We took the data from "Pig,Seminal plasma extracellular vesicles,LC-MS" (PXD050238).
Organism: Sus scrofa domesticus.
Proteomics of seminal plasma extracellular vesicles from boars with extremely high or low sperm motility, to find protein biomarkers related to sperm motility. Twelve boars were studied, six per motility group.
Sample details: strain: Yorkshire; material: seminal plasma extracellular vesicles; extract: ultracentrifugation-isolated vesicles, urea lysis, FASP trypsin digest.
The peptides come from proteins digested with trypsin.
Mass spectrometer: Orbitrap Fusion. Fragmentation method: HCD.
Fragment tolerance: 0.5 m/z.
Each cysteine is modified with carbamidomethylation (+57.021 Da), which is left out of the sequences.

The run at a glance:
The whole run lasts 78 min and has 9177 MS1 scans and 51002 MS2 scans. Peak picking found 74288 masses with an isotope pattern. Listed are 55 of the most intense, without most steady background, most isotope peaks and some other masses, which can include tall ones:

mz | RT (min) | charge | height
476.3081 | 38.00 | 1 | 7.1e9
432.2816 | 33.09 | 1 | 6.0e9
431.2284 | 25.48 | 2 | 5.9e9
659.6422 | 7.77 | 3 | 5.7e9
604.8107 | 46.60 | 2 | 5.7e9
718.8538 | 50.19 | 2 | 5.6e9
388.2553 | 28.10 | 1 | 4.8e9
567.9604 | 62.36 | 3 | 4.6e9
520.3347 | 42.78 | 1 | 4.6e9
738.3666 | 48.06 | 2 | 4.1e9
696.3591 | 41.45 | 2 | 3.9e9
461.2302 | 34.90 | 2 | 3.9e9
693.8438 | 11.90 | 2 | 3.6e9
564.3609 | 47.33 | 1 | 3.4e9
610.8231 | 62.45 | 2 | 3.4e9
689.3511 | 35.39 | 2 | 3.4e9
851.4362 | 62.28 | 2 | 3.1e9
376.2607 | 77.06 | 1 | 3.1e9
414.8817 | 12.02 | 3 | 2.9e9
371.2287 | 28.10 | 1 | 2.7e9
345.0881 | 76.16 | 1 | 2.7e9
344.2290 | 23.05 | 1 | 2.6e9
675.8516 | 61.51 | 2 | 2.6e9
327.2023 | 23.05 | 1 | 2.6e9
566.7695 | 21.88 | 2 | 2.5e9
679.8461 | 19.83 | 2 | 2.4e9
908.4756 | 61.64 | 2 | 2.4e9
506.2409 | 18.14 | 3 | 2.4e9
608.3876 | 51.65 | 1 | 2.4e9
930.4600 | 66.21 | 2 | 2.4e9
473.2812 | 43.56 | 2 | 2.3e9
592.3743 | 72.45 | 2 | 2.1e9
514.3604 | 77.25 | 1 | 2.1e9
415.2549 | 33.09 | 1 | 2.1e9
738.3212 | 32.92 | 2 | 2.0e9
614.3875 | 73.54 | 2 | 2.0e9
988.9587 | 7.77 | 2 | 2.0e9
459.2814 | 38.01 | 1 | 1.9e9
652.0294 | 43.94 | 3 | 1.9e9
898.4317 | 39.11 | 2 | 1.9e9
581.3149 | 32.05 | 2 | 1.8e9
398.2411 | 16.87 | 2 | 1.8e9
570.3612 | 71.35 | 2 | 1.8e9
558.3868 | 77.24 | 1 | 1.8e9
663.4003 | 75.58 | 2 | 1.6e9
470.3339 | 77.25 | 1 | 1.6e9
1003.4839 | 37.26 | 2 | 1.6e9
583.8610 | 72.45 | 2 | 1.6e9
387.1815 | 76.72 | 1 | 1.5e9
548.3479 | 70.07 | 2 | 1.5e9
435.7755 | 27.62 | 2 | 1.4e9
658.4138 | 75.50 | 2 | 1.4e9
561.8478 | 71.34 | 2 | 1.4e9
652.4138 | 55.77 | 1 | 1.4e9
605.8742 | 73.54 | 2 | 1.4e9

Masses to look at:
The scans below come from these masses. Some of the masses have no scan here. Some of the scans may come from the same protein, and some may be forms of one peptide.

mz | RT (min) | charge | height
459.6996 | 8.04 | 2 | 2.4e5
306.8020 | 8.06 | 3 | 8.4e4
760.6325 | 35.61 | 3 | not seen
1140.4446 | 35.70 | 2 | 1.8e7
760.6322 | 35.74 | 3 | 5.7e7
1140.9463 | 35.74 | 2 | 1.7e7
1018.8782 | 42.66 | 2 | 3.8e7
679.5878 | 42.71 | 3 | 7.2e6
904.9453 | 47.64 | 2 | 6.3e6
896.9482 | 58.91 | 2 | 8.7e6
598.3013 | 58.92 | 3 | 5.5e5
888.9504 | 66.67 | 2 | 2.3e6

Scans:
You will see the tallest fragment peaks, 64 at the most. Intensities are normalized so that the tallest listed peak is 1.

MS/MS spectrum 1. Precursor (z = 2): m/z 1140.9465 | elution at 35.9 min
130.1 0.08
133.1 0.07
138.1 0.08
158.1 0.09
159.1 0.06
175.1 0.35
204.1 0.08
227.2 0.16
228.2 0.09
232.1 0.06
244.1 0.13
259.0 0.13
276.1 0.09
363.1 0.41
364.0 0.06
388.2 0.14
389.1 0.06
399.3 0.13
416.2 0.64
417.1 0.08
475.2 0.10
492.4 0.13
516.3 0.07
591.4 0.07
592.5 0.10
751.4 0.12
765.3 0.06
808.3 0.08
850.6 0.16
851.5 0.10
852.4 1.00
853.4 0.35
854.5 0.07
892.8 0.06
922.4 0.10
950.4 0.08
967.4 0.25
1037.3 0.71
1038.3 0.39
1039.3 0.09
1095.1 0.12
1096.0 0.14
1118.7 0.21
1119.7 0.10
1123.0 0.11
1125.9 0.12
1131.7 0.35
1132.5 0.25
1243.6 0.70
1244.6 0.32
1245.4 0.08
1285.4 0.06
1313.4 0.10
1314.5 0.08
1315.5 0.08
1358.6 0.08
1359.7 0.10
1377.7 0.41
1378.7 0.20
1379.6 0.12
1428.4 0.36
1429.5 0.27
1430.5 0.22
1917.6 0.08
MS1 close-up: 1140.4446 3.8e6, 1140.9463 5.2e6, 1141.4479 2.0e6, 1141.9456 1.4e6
Labelled peaks:
175.1: y1 +R
276.1: y2 +T
363.1: y3 +S
492.4: y4 +E
591.4: y5 +V
751.4: y6 +C
852.4: y7 +T
967.4: y8 +D
1243.6: y10 +FE
1358.6: y11 +D
244.1: b2 +SR
416.2: b4 +GD
922.4: b7 +CCW
1037.3: b8 +D
1313.4: b10 +FE
1428.4: b11 +D
765.3: b12^2 +T
1917.6: b15 +CVE
158.1: y1-NH3
259.0: y2-NH3
475.2: y4-NH3
227.2: b2-NH3
399.3: b4-NH3
388.2: a4
1285.4: a10
950.4: y8-NH3 or b15-H2O^2
1131.7: prec-H2O^2
364.0: y3 isotope
417.1: b4 isotope
853.4: y7 isotope
1038.3: b8 isotope
1244.6: y10 isotope
1314.5: b10 isotope
1429.5: b11 isotope
Likeliest peptide: SRGDCCWDFEDTCVESTR via the M+1 peak
Confidence in the match: 99%

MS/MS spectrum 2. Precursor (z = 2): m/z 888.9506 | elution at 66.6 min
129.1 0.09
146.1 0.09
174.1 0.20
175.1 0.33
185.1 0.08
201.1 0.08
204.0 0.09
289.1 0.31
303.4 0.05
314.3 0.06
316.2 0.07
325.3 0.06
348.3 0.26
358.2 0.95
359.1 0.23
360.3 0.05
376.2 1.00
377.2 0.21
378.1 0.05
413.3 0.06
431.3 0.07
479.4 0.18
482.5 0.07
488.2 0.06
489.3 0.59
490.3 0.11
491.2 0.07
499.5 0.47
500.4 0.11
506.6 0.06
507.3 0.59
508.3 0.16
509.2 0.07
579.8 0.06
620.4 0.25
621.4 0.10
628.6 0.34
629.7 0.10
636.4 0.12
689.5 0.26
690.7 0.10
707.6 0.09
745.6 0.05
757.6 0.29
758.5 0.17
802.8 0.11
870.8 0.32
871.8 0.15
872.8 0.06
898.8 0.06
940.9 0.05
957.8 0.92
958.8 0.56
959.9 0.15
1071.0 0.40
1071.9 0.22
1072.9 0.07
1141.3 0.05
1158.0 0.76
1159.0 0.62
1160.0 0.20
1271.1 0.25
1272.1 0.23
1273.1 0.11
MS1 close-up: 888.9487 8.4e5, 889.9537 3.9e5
Labelled peaks:
175.1: y1 +R
303.4: y2 +K
499.5: y4 +PV
628.6: y5 +E
757.6: y6 +E
870.8: y7 +L
957.8: y8 +S
1071.0: y9 +L
1158.0: y10 +S
1271.1: y11 +L
636.4: y11^2
802.8: y14^2 +DSM
174.1: b1 +[Acetyl]-M
289.1: b2 +D
376.2: b3 +S
507.3: b4 +M
620.4: b5 +L
707.6: b6 +S
482.5: y4-NH3
358.2: b3-H2O
489.3: b4-H2O
689.5: b6-H2O
146.1: a1
348.3: a3
479.4: a4 or y8^2
359.1: b3-H2O isotope
377.2: b3 isotope
490.3: b4-H2O isotope
500.4: y4 isotope
508.3: b4 isotope
621.4: b5 isotope
629.7: y5 isotope
758.5: y6 isotope
871.8: y7 isotope
958.8: y8 isotope
1071.9: y9 isotope
1159.0: y10 isotope
1272.1: y11 isotope
Likeliest peptide: [Acetyl]-MDSMLSLSLEEPVKR
Confidence in the match: 99%

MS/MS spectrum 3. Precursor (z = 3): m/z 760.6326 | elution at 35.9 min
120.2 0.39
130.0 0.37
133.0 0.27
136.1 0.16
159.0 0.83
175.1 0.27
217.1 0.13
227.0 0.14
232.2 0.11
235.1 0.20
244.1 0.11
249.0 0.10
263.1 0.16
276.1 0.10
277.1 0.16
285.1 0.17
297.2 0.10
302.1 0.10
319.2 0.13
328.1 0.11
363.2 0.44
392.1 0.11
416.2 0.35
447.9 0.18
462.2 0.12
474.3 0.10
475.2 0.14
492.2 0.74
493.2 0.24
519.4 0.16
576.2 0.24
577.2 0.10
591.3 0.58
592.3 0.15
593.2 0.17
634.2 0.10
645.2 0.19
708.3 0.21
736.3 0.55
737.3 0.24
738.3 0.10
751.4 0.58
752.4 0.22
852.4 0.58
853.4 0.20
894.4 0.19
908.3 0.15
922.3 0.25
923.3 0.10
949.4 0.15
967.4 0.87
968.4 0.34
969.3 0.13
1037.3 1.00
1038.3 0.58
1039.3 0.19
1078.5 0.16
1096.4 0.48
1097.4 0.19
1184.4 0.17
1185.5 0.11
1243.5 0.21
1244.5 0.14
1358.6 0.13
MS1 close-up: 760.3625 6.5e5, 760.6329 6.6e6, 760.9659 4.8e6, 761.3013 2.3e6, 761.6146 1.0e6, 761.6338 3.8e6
Labelled peaks:
175.1: y1 +R
276.1: y2 +T
363.2: y3 +S
492.2: y4 +E
591.3: y5 +V
751.4: y6 +C
852.4: y7 +T
967.4: y8 +D
1096.4: y9 +E
1243.5: y10 +F
1358.6: y11 +D
244.1: b2 +SR
416.2: b4 +GD
576.2: b5 +C
736.3: b6 +C
922.3: b7 +W
1037.3: b8 +D
519.4: b8^2
1184.4: b9 +F
593.2: b9^2
474.3: y4-H2O
475.2: y4-NH3
949.4: y8-H2O
1078.5: y9-H2O
227.0: b2-NH3
894.4: a7
120.2: Imm-F
159.0: Imm-W
493.2: y4 isotope
577.2: b5 isotope
592.3: y5 isotope
737.3: b6 isotope
752.4: y6 isotope
853.4: y7 isotope
923.3: b7 isotope
968.4: y8 isotope
1038.3: b8 isotope
1097.4: y9 isotope
1185.5: b9 isotope
1244.5: y10 isotope
Likeliest peptide: SRGDCCWDFEDTCVESTR
Confidence in the match: 99%

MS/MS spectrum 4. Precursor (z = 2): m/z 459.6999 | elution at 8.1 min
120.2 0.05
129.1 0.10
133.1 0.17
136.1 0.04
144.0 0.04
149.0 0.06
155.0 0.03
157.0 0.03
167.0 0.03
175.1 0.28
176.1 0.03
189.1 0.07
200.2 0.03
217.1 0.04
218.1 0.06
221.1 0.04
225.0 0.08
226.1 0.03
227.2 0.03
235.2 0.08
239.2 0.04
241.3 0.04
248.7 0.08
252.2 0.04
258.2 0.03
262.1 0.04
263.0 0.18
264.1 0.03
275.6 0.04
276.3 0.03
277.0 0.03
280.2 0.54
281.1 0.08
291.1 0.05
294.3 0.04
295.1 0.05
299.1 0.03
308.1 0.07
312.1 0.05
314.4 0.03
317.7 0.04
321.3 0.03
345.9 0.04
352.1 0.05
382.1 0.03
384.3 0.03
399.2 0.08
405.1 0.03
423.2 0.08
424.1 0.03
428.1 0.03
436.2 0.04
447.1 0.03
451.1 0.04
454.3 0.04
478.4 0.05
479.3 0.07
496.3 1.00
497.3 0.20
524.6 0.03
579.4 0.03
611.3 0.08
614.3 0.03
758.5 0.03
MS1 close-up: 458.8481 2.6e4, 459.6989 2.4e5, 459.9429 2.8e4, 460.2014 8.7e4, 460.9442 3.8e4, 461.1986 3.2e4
Labelled peaks:
175.1: y1 +R
312.1: y2 +H
399.2: y3 +S
496.3: y4 +P
611.3: y5 +D
308.1: b2 +CF
423.2: b3 +D
295.1: y2-NH3
405.1: b3-H2O
133.1: a1
280.2: a2
424.1: b3 isotope
497.3: y4 isotope
Likeliest peptide: CFDPSHR
Confidence in the match: 99%

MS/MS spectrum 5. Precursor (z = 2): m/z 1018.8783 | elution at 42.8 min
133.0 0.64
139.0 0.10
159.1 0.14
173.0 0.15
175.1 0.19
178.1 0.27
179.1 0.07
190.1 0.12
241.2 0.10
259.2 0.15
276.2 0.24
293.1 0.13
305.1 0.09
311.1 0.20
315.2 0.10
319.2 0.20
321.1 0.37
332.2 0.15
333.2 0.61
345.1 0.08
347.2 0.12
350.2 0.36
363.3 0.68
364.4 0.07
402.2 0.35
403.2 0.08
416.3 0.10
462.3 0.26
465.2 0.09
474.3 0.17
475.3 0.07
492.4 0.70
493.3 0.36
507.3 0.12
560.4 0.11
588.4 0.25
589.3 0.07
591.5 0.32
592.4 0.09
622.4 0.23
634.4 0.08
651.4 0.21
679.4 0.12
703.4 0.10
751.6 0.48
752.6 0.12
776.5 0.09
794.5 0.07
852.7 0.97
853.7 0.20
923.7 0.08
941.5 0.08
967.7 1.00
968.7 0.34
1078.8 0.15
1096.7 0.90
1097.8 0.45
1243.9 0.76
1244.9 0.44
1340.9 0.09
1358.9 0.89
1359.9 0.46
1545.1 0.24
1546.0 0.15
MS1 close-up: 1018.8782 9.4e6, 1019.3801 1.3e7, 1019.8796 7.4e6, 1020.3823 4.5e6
Relative to scan 3, this peptide measures about 243.13 Da lighter. The peaks in common include scan 3's y4, y5, y6, y7, y8, y9, y10 and y11. Moved by the same mass: scan 3's b4 to 173.0 (b2 here), b5 to 333.2 (b3 here), b7 to 679.4 (b5 here), b8 to 794.5 (b6 here), b9 to 941.5 (b7 here).
Labelled peaks:
175.1: y1 +R
276.2: y2 +T
363.3: y3 +S
492.4: y4 +E
591.5: y5 +V
751.6: y6 +C
852.7: y7 +T
967.7: y8 +D
1096.7: y9 +E
1243.9: y10 +F
622.4: y10^2
1358.9: y11 +D
173.0: b2 +GD
333.2: b3 +C
679.4: b5 +CW
794.5: b6 +D
941.5: b7 +F
345.1: y3-H2O
474.3: y4-H2O
315.2: b3-H2O
776.5: b6-H2O
923.7: b7-H2O
305.1: a3
465.2: a4
651.4: a5
159.1: Imm-W
364.4: y3 isotope
592.4: y5 isotope
752.6: y6 isotope
853.7: y7 isotope
968.7: y8 isotope
1097.8: y9 isotope
1244.9: y10 isotope
1359.9: y11 isotope
Likeliest peptide: GDCCWDFEDTCVESTR
Confidence in the match: 99%

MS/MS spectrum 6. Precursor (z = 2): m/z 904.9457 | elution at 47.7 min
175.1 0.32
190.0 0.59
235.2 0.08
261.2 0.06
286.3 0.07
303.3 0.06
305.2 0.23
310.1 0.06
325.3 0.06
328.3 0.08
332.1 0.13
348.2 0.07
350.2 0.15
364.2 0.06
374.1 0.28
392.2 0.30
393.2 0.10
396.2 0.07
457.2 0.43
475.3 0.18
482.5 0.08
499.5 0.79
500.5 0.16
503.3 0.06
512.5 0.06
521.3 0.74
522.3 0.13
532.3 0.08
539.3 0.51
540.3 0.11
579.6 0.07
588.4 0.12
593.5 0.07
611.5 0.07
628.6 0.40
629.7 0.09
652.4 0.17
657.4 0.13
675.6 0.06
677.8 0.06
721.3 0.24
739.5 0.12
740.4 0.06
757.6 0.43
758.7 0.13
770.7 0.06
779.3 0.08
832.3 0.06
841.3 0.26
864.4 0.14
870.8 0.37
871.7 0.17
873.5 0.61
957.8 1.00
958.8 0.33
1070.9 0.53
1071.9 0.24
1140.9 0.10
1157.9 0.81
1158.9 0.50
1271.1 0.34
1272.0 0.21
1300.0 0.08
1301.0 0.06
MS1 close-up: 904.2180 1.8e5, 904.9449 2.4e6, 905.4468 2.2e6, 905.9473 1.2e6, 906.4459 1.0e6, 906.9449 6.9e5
Against scan 2, the neutral mass is about 31.99 Da heavier. Recurring here: that scan's y4, y5, y6, y7, y8, y9, y10 and y11. Moved by the same mass: scan 2's b4 to 539.3, b5 to 652.4, b6 to 739.5.
Labelled peaks:
175.1: y1 +R
303.3: y2 +K
499.5: y4 +PV
628.6: y5 +E
757.6: y6 +E
870.8: y7 +L
957.8: y8 +S
1070.9: y9 +L
1157.9: y10 +S
579.6: y10^2
1271.1: y11 +L
190.0: b1 +[Acetyl]-M[Oxidation]
305.2: b2 +D
392.2: b3 +S
539.3: b4 +M[Oxidation]
652.4: b5 +L
739.5: b6 +S
286.3: y2-NH3
482.5: y4-NH3
611.5: y5-NH3
1140.9: y10-NH3
374.1: b3-H2O
521.3: b4-H2O
721.3: b6-H2O
364.2: a3
393.2: b3 isotope
500.5: y4 isotope
522.3: b4-H2O isotope
540.3: b4 isotope
629.7: y5 isotope
740.4: b6 isotope
758.7: y6 isotope
871.7: y7 isotope
958.8: y8 isotope
1071.9: y9 isotope
1158.9: y10 isotope
1272.0: y11 isotope
Likeliest peptide: [Acetyl]-M[Oxidation]DSM[Oxidation]LSLSLEEPVKR
Confidence in the match: 99%

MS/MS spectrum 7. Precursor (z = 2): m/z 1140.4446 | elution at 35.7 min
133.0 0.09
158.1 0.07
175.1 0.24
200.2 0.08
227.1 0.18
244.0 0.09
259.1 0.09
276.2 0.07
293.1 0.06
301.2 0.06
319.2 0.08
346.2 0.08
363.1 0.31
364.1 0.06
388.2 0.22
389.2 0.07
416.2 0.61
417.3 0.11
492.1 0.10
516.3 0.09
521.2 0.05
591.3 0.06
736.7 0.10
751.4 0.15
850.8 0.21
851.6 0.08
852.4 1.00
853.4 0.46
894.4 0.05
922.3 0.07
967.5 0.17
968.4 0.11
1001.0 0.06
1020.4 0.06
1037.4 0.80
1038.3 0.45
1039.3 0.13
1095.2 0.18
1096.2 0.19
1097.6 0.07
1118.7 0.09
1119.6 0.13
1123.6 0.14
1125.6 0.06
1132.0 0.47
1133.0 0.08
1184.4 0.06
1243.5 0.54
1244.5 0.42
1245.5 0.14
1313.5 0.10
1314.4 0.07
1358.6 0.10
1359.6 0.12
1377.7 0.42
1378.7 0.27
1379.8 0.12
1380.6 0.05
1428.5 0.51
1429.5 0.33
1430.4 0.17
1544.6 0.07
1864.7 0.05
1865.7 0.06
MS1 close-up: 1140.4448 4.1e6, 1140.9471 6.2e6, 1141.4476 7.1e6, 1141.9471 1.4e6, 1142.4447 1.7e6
Same neutral mass as scan 3, in a different charge state and at about the same time. Shared peaks include that scan's y3, y4, y5, y6, y7, y8, y10 and y11.
Labelled peaks:
175.1: y1 +R
276.2: y2 +T
363.1: y3 +S
492.1: y4 +E
591.3: y5 +V
751.4: y6 +C
852.4: y7 +T
967.5: y8 +D
1243.5: y10 +FE
1358.6: y11 +D
1544.6: y12 +W
1864.7: y14 +CC
244.0: b2 +SR
301.2: b3 +G
416.2: b4 +D
922.3: b7 +CCW
1037.4: b8 +D
1184.4: b9 +F
1313.5: b10 +E
1428.5: b11 +D
158.1: y1-NH3
259.1: y2-NH3
346.2: y3-NH3
227.1: b2-NH3
1020.4: b8-NH3
388.2: a4
894.4: a7
364.1: y3 isotope
417.3: b4 isotope
853.4: y7 isotope
968.4: y8 isotope
1038.3: b8 isotope
1244.5: y10 isotope
1314.4: b10 isotope
1429.5: b11 isotope
1865.7: y14 isotope
Likeliest peptide: SRGDCCWDFEDTCVESTR
Confidence in the match: 99%

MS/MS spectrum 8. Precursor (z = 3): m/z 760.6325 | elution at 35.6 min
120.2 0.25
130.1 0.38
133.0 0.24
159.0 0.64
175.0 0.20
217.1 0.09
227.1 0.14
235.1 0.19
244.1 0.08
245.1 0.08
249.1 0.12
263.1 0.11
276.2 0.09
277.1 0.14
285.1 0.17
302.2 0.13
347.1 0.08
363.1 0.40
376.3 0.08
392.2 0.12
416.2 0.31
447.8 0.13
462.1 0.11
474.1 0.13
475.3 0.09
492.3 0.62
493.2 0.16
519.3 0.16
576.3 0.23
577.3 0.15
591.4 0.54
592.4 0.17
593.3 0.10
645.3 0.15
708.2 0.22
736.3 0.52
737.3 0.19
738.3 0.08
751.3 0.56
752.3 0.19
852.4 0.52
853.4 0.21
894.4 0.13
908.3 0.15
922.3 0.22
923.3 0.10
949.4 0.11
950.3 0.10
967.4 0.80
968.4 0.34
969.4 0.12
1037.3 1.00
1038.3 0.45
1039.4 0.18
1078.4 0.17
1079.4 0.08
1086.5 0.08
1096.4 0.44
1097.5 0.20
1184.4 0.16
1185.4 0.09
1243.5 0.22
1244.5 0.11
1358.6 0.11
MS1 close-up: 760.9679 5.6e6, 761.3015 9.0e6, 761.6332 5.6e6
The same precursor as scan 3 and at about the same time. Recurring here: that scan's y4, y5, y6, y7, y8, y9, y10 and y11.
Labelled peaks:
175.0: y1 +R
276.2: y2 +T
363.1: y3 +S
492.3: y4 +E
591.4: y5 +V
751.3: y6 +C
376.3: y6^2
852.4: y7 +T
967.4: y8 +D
1096.4: y9 +E
1243.5: y10 +F
1358.6: y11 +D
244.1: b2 +SR
416.2: b4 +GD
576.3: b5 +C
736.3: b6 +C
922.3: b7 +W
1037.3: b8 +D
519.3: b8^2
1184.4: b9 +F
949.4: y8-H2O
1078.4: y9-H2O
227.1: b2-NH3
708.2: a6
894.4: a7
120.2: Imm-F
159.0: Imm-W
493.2: y4 isotope
592.4: y5 isotope
737.3: b6 isotope
752.3: y6 isotope
853.4: y7 isotope
923.3: b7 isotope
968.4: y8 isotope
1038.3: b8 isotope
1079.4: y9-H2O isotope
1097.5: y9 isotope
1185.4: b9 isotope
1244.5: y10 isotope
Likeliest peptide: SRGDCCWDFEDTCVESTR
Confidence in the match: 99%

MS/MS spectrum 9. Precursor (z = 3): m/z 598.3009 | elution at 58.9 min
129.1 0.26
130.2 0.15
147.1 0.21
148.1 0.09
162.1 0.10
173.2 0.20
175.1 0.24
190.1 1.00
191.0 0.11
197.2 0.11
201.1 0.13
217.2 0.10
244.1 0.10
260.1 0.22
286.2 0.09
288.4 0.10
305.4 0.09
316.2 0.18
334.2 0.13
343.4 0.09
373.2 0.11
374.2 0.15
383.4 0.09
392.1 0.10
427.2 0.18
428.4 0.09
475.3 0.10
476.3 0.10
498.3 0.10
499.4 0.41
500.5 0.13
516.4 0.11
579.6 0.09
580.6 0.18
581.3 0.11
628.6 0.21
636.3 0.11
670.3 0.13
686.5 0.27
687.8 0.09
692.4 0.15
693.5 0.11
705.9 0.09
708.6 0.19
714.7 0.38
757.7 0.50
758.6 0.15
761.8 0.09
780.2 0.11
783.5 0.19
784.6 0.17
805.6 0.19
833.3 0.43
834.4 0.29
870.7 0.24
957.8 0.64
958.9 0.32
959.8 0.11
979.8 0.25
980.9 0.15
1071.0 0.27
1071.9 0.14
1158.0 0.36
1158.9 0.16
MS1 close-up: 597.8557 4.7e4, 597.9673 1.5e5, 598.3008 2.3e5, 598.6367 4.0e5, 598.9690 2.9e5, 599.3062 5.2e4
Against scan 6, the neutral mass is about 16.00 Da lighter. Shared peaks include scan 6's y4, y5, y6, y7, y8, y9, y10 and y10^2.
Labelled peaks:
499.4: y4
628.6: y5 +E
757.7: y6 +E
870.7: y7 +L
957.8: y8 +S
1071.0: y9 +L
1158.0: y10 +S
579.6: y10^2
190.1: b1 +[Acetyl]-M[Oxidation]
305.4: b2 +D
374.2: b3-H2O
636.3: y11^2 or b5
500.5: y4 isotope
758.6: y6 isotope
958.9: y8 isotope
1071.9: y9 isotope
1158.9: y10 isotope
Likeliest peptide: [Acetyl]-M[Oxidation]DSMLSLSLEEPVKR
Confidence in the match: 99%

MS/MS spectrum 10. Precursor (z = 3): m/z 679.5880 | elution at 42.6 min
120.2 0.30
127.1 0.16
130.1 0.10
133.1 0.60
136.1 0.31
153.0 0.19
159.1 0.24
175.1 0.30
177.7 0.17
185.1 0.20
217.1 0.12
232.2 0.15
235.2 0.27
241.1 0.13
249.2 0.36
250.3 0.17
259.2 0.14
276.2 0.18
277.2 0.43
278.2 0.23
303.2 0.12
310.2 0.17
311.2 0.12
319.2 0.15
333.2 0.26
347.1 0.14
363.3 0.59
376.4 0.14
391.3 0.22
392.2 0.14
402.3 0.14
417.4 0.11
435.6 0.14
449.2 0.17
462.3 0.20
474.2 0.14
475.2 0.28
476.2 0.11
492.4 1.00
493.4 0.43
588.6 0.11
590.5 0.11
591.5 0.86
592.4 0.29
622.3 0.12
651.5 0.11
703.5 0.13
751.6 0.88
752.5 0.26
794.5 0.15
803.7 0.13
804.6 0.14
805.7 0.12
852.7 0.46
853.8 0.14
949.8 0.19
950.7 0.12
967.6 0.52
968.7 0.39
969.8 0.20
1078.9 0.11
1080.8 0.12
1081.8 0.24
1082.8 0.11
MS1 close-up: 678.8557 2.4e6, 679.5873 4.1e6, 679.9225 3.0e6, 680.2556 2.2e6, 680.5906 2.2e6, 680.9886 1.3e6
The same neutral mass as scan 5, at another charge and at about the same time. Recurring here: scan 5's y1, y2, y3, y4, y5, y6, y7 and y8.
Labelled peaks:
175.1: y1 +R
276.2: y2 +T
363.3: y3 +S
492.4: y4 +E
591.5: y5 +V
751.6: y6 +C
376.4: y6^2
852.7: y7 +T
967.6: y8 +D
333.2: b3 +GDC
794.5: b6 +CWD
259.2: y2-NH3
120.2: Imm-F
592.4: y5 isotope
752.5: y6 isotope
853.8: y7 isotope
968.7: y8 isotope
Likeliest peptide: GDCCWDFEDTCVESTR
Confidence in the match: 99%

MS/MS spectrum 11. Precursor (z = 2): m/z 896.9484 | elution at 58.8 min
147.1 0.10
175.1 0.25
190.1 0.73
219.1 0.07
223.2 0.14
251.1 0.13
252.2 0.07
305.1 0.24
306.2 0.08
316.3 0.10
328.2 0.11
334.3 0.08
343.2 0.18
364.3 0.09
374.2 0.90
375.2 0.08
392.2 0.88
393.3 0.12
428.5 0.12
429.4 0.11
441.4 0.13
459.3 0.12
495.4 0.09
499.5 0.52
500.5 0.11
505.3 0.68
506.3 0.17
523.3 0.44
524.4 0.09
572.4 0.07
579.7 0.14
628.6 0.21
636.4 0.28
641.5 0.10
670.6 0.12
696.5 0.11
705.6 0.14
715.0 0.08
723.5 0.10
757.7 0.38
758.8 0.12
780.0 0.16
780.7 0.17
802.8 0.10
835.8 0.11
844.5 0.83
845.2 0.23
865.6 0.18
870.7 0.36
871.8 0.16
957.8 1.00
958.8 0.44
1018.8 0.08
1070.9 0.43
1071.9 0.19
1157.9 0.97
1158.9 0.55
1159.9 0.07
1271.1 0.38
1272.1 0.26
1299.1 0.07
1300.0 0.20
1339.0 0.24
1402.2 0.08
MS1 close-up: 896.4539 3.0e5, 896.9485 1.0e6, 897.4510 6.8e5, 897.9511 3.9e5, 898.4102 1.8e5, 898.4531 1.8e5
Same neutral mass as scan 9, in a different charge state and at about the same time. Recurring here: that scan's y4, y5, y6, y7, y8, y9, y10 and y10^2.
Labelled peaks:
175.1: y1 +R
499.5: y4 +PVK
628.6: y5 +E
757.7: y6 +E
870.7: y7 +L
957.8: y8 +S
1070.9: y9 +L
1157.9: y10 +S
579.7: y10^2
1271.1: y11 +L
1402.2: y12 +M
802.8: y14^2 +DS
190.1: b1 +[Acetyl]-M[Oxidation]
305.1: b2 +D
392.2: b3 +S
523.3: b4 +M
636.4: b5 +L
723.5: b6 +S
374.2: b3-H2O
505.3: b4-H2O
705.6: b6-H2O
1018.8: b9-H2O
364.3: a3
495.4: a4
375.2: b3-H2O isotope
393.3: b3 isotope
500.5: y4 isotope
506.3: b4-H2O isotope
524.4: b4 isotope
758.8: y6 isotope
871.8: y7 isotope
958.8: y8 isotope
1071.9: y9 isotope
1158.9: y10 isotope
1272.1: y11 isotope
Likeliest peptide: [Acetyl]-M[Oxidation]DSMLSLSLEEPVKR
Confidence in the match: 99%

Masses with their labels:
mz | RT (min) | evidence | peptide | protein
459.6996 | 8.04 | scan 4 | CFDPSHR | ENPP3
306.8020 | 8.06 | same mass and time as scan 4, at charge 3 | CFDPSHR | ENPP3
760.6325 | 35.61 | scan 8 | SRGDCCWDFEDTCVESTR | ENPP3
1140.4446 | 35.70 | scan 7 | SRGDCCWDFEDTCVESTR | ENPP3
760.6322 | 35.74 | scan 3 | SRGDCCWDFEDTCVESTR | ENPP3
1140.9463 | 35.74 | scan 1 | SRGDCCWDFEDTCVESTR via the M+1 peak | ENPP3
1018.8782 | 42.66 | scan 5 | GDCCWDFEDTCVESTR | ENPP3
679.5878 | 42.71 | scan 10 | GDCCWDFEDTCVESTR | ENPP3
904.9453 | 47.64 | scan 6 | [Acetyl]-M[Oxidation]DSM[Oxidation]LSLSLEEPVKR | ENPP3
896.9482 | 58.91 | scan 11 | [Acetyl]-M[Oxidation]DSMLSLSLEEPVKR | ENPP3
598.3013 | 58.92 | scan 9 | [Acetyl]-M[Oxidation]DSMLSLSLEEPVKR | ENPP3
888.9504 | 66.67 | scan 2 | [Acetyl]-MDSMLSLSLEEPVKR | ENPP3

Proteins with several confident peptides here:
- Scans 1, 2, 3, 4, 5, 6, 7, 8, 9, 10 and 11: 4 peptides of Ectonucleotide pyrophosphatase/phosphodiesterase family member 3 (ENPP3, K7GMV8). These scans cover residues 1-15, 58-64 and 77-94 of its 874 residues.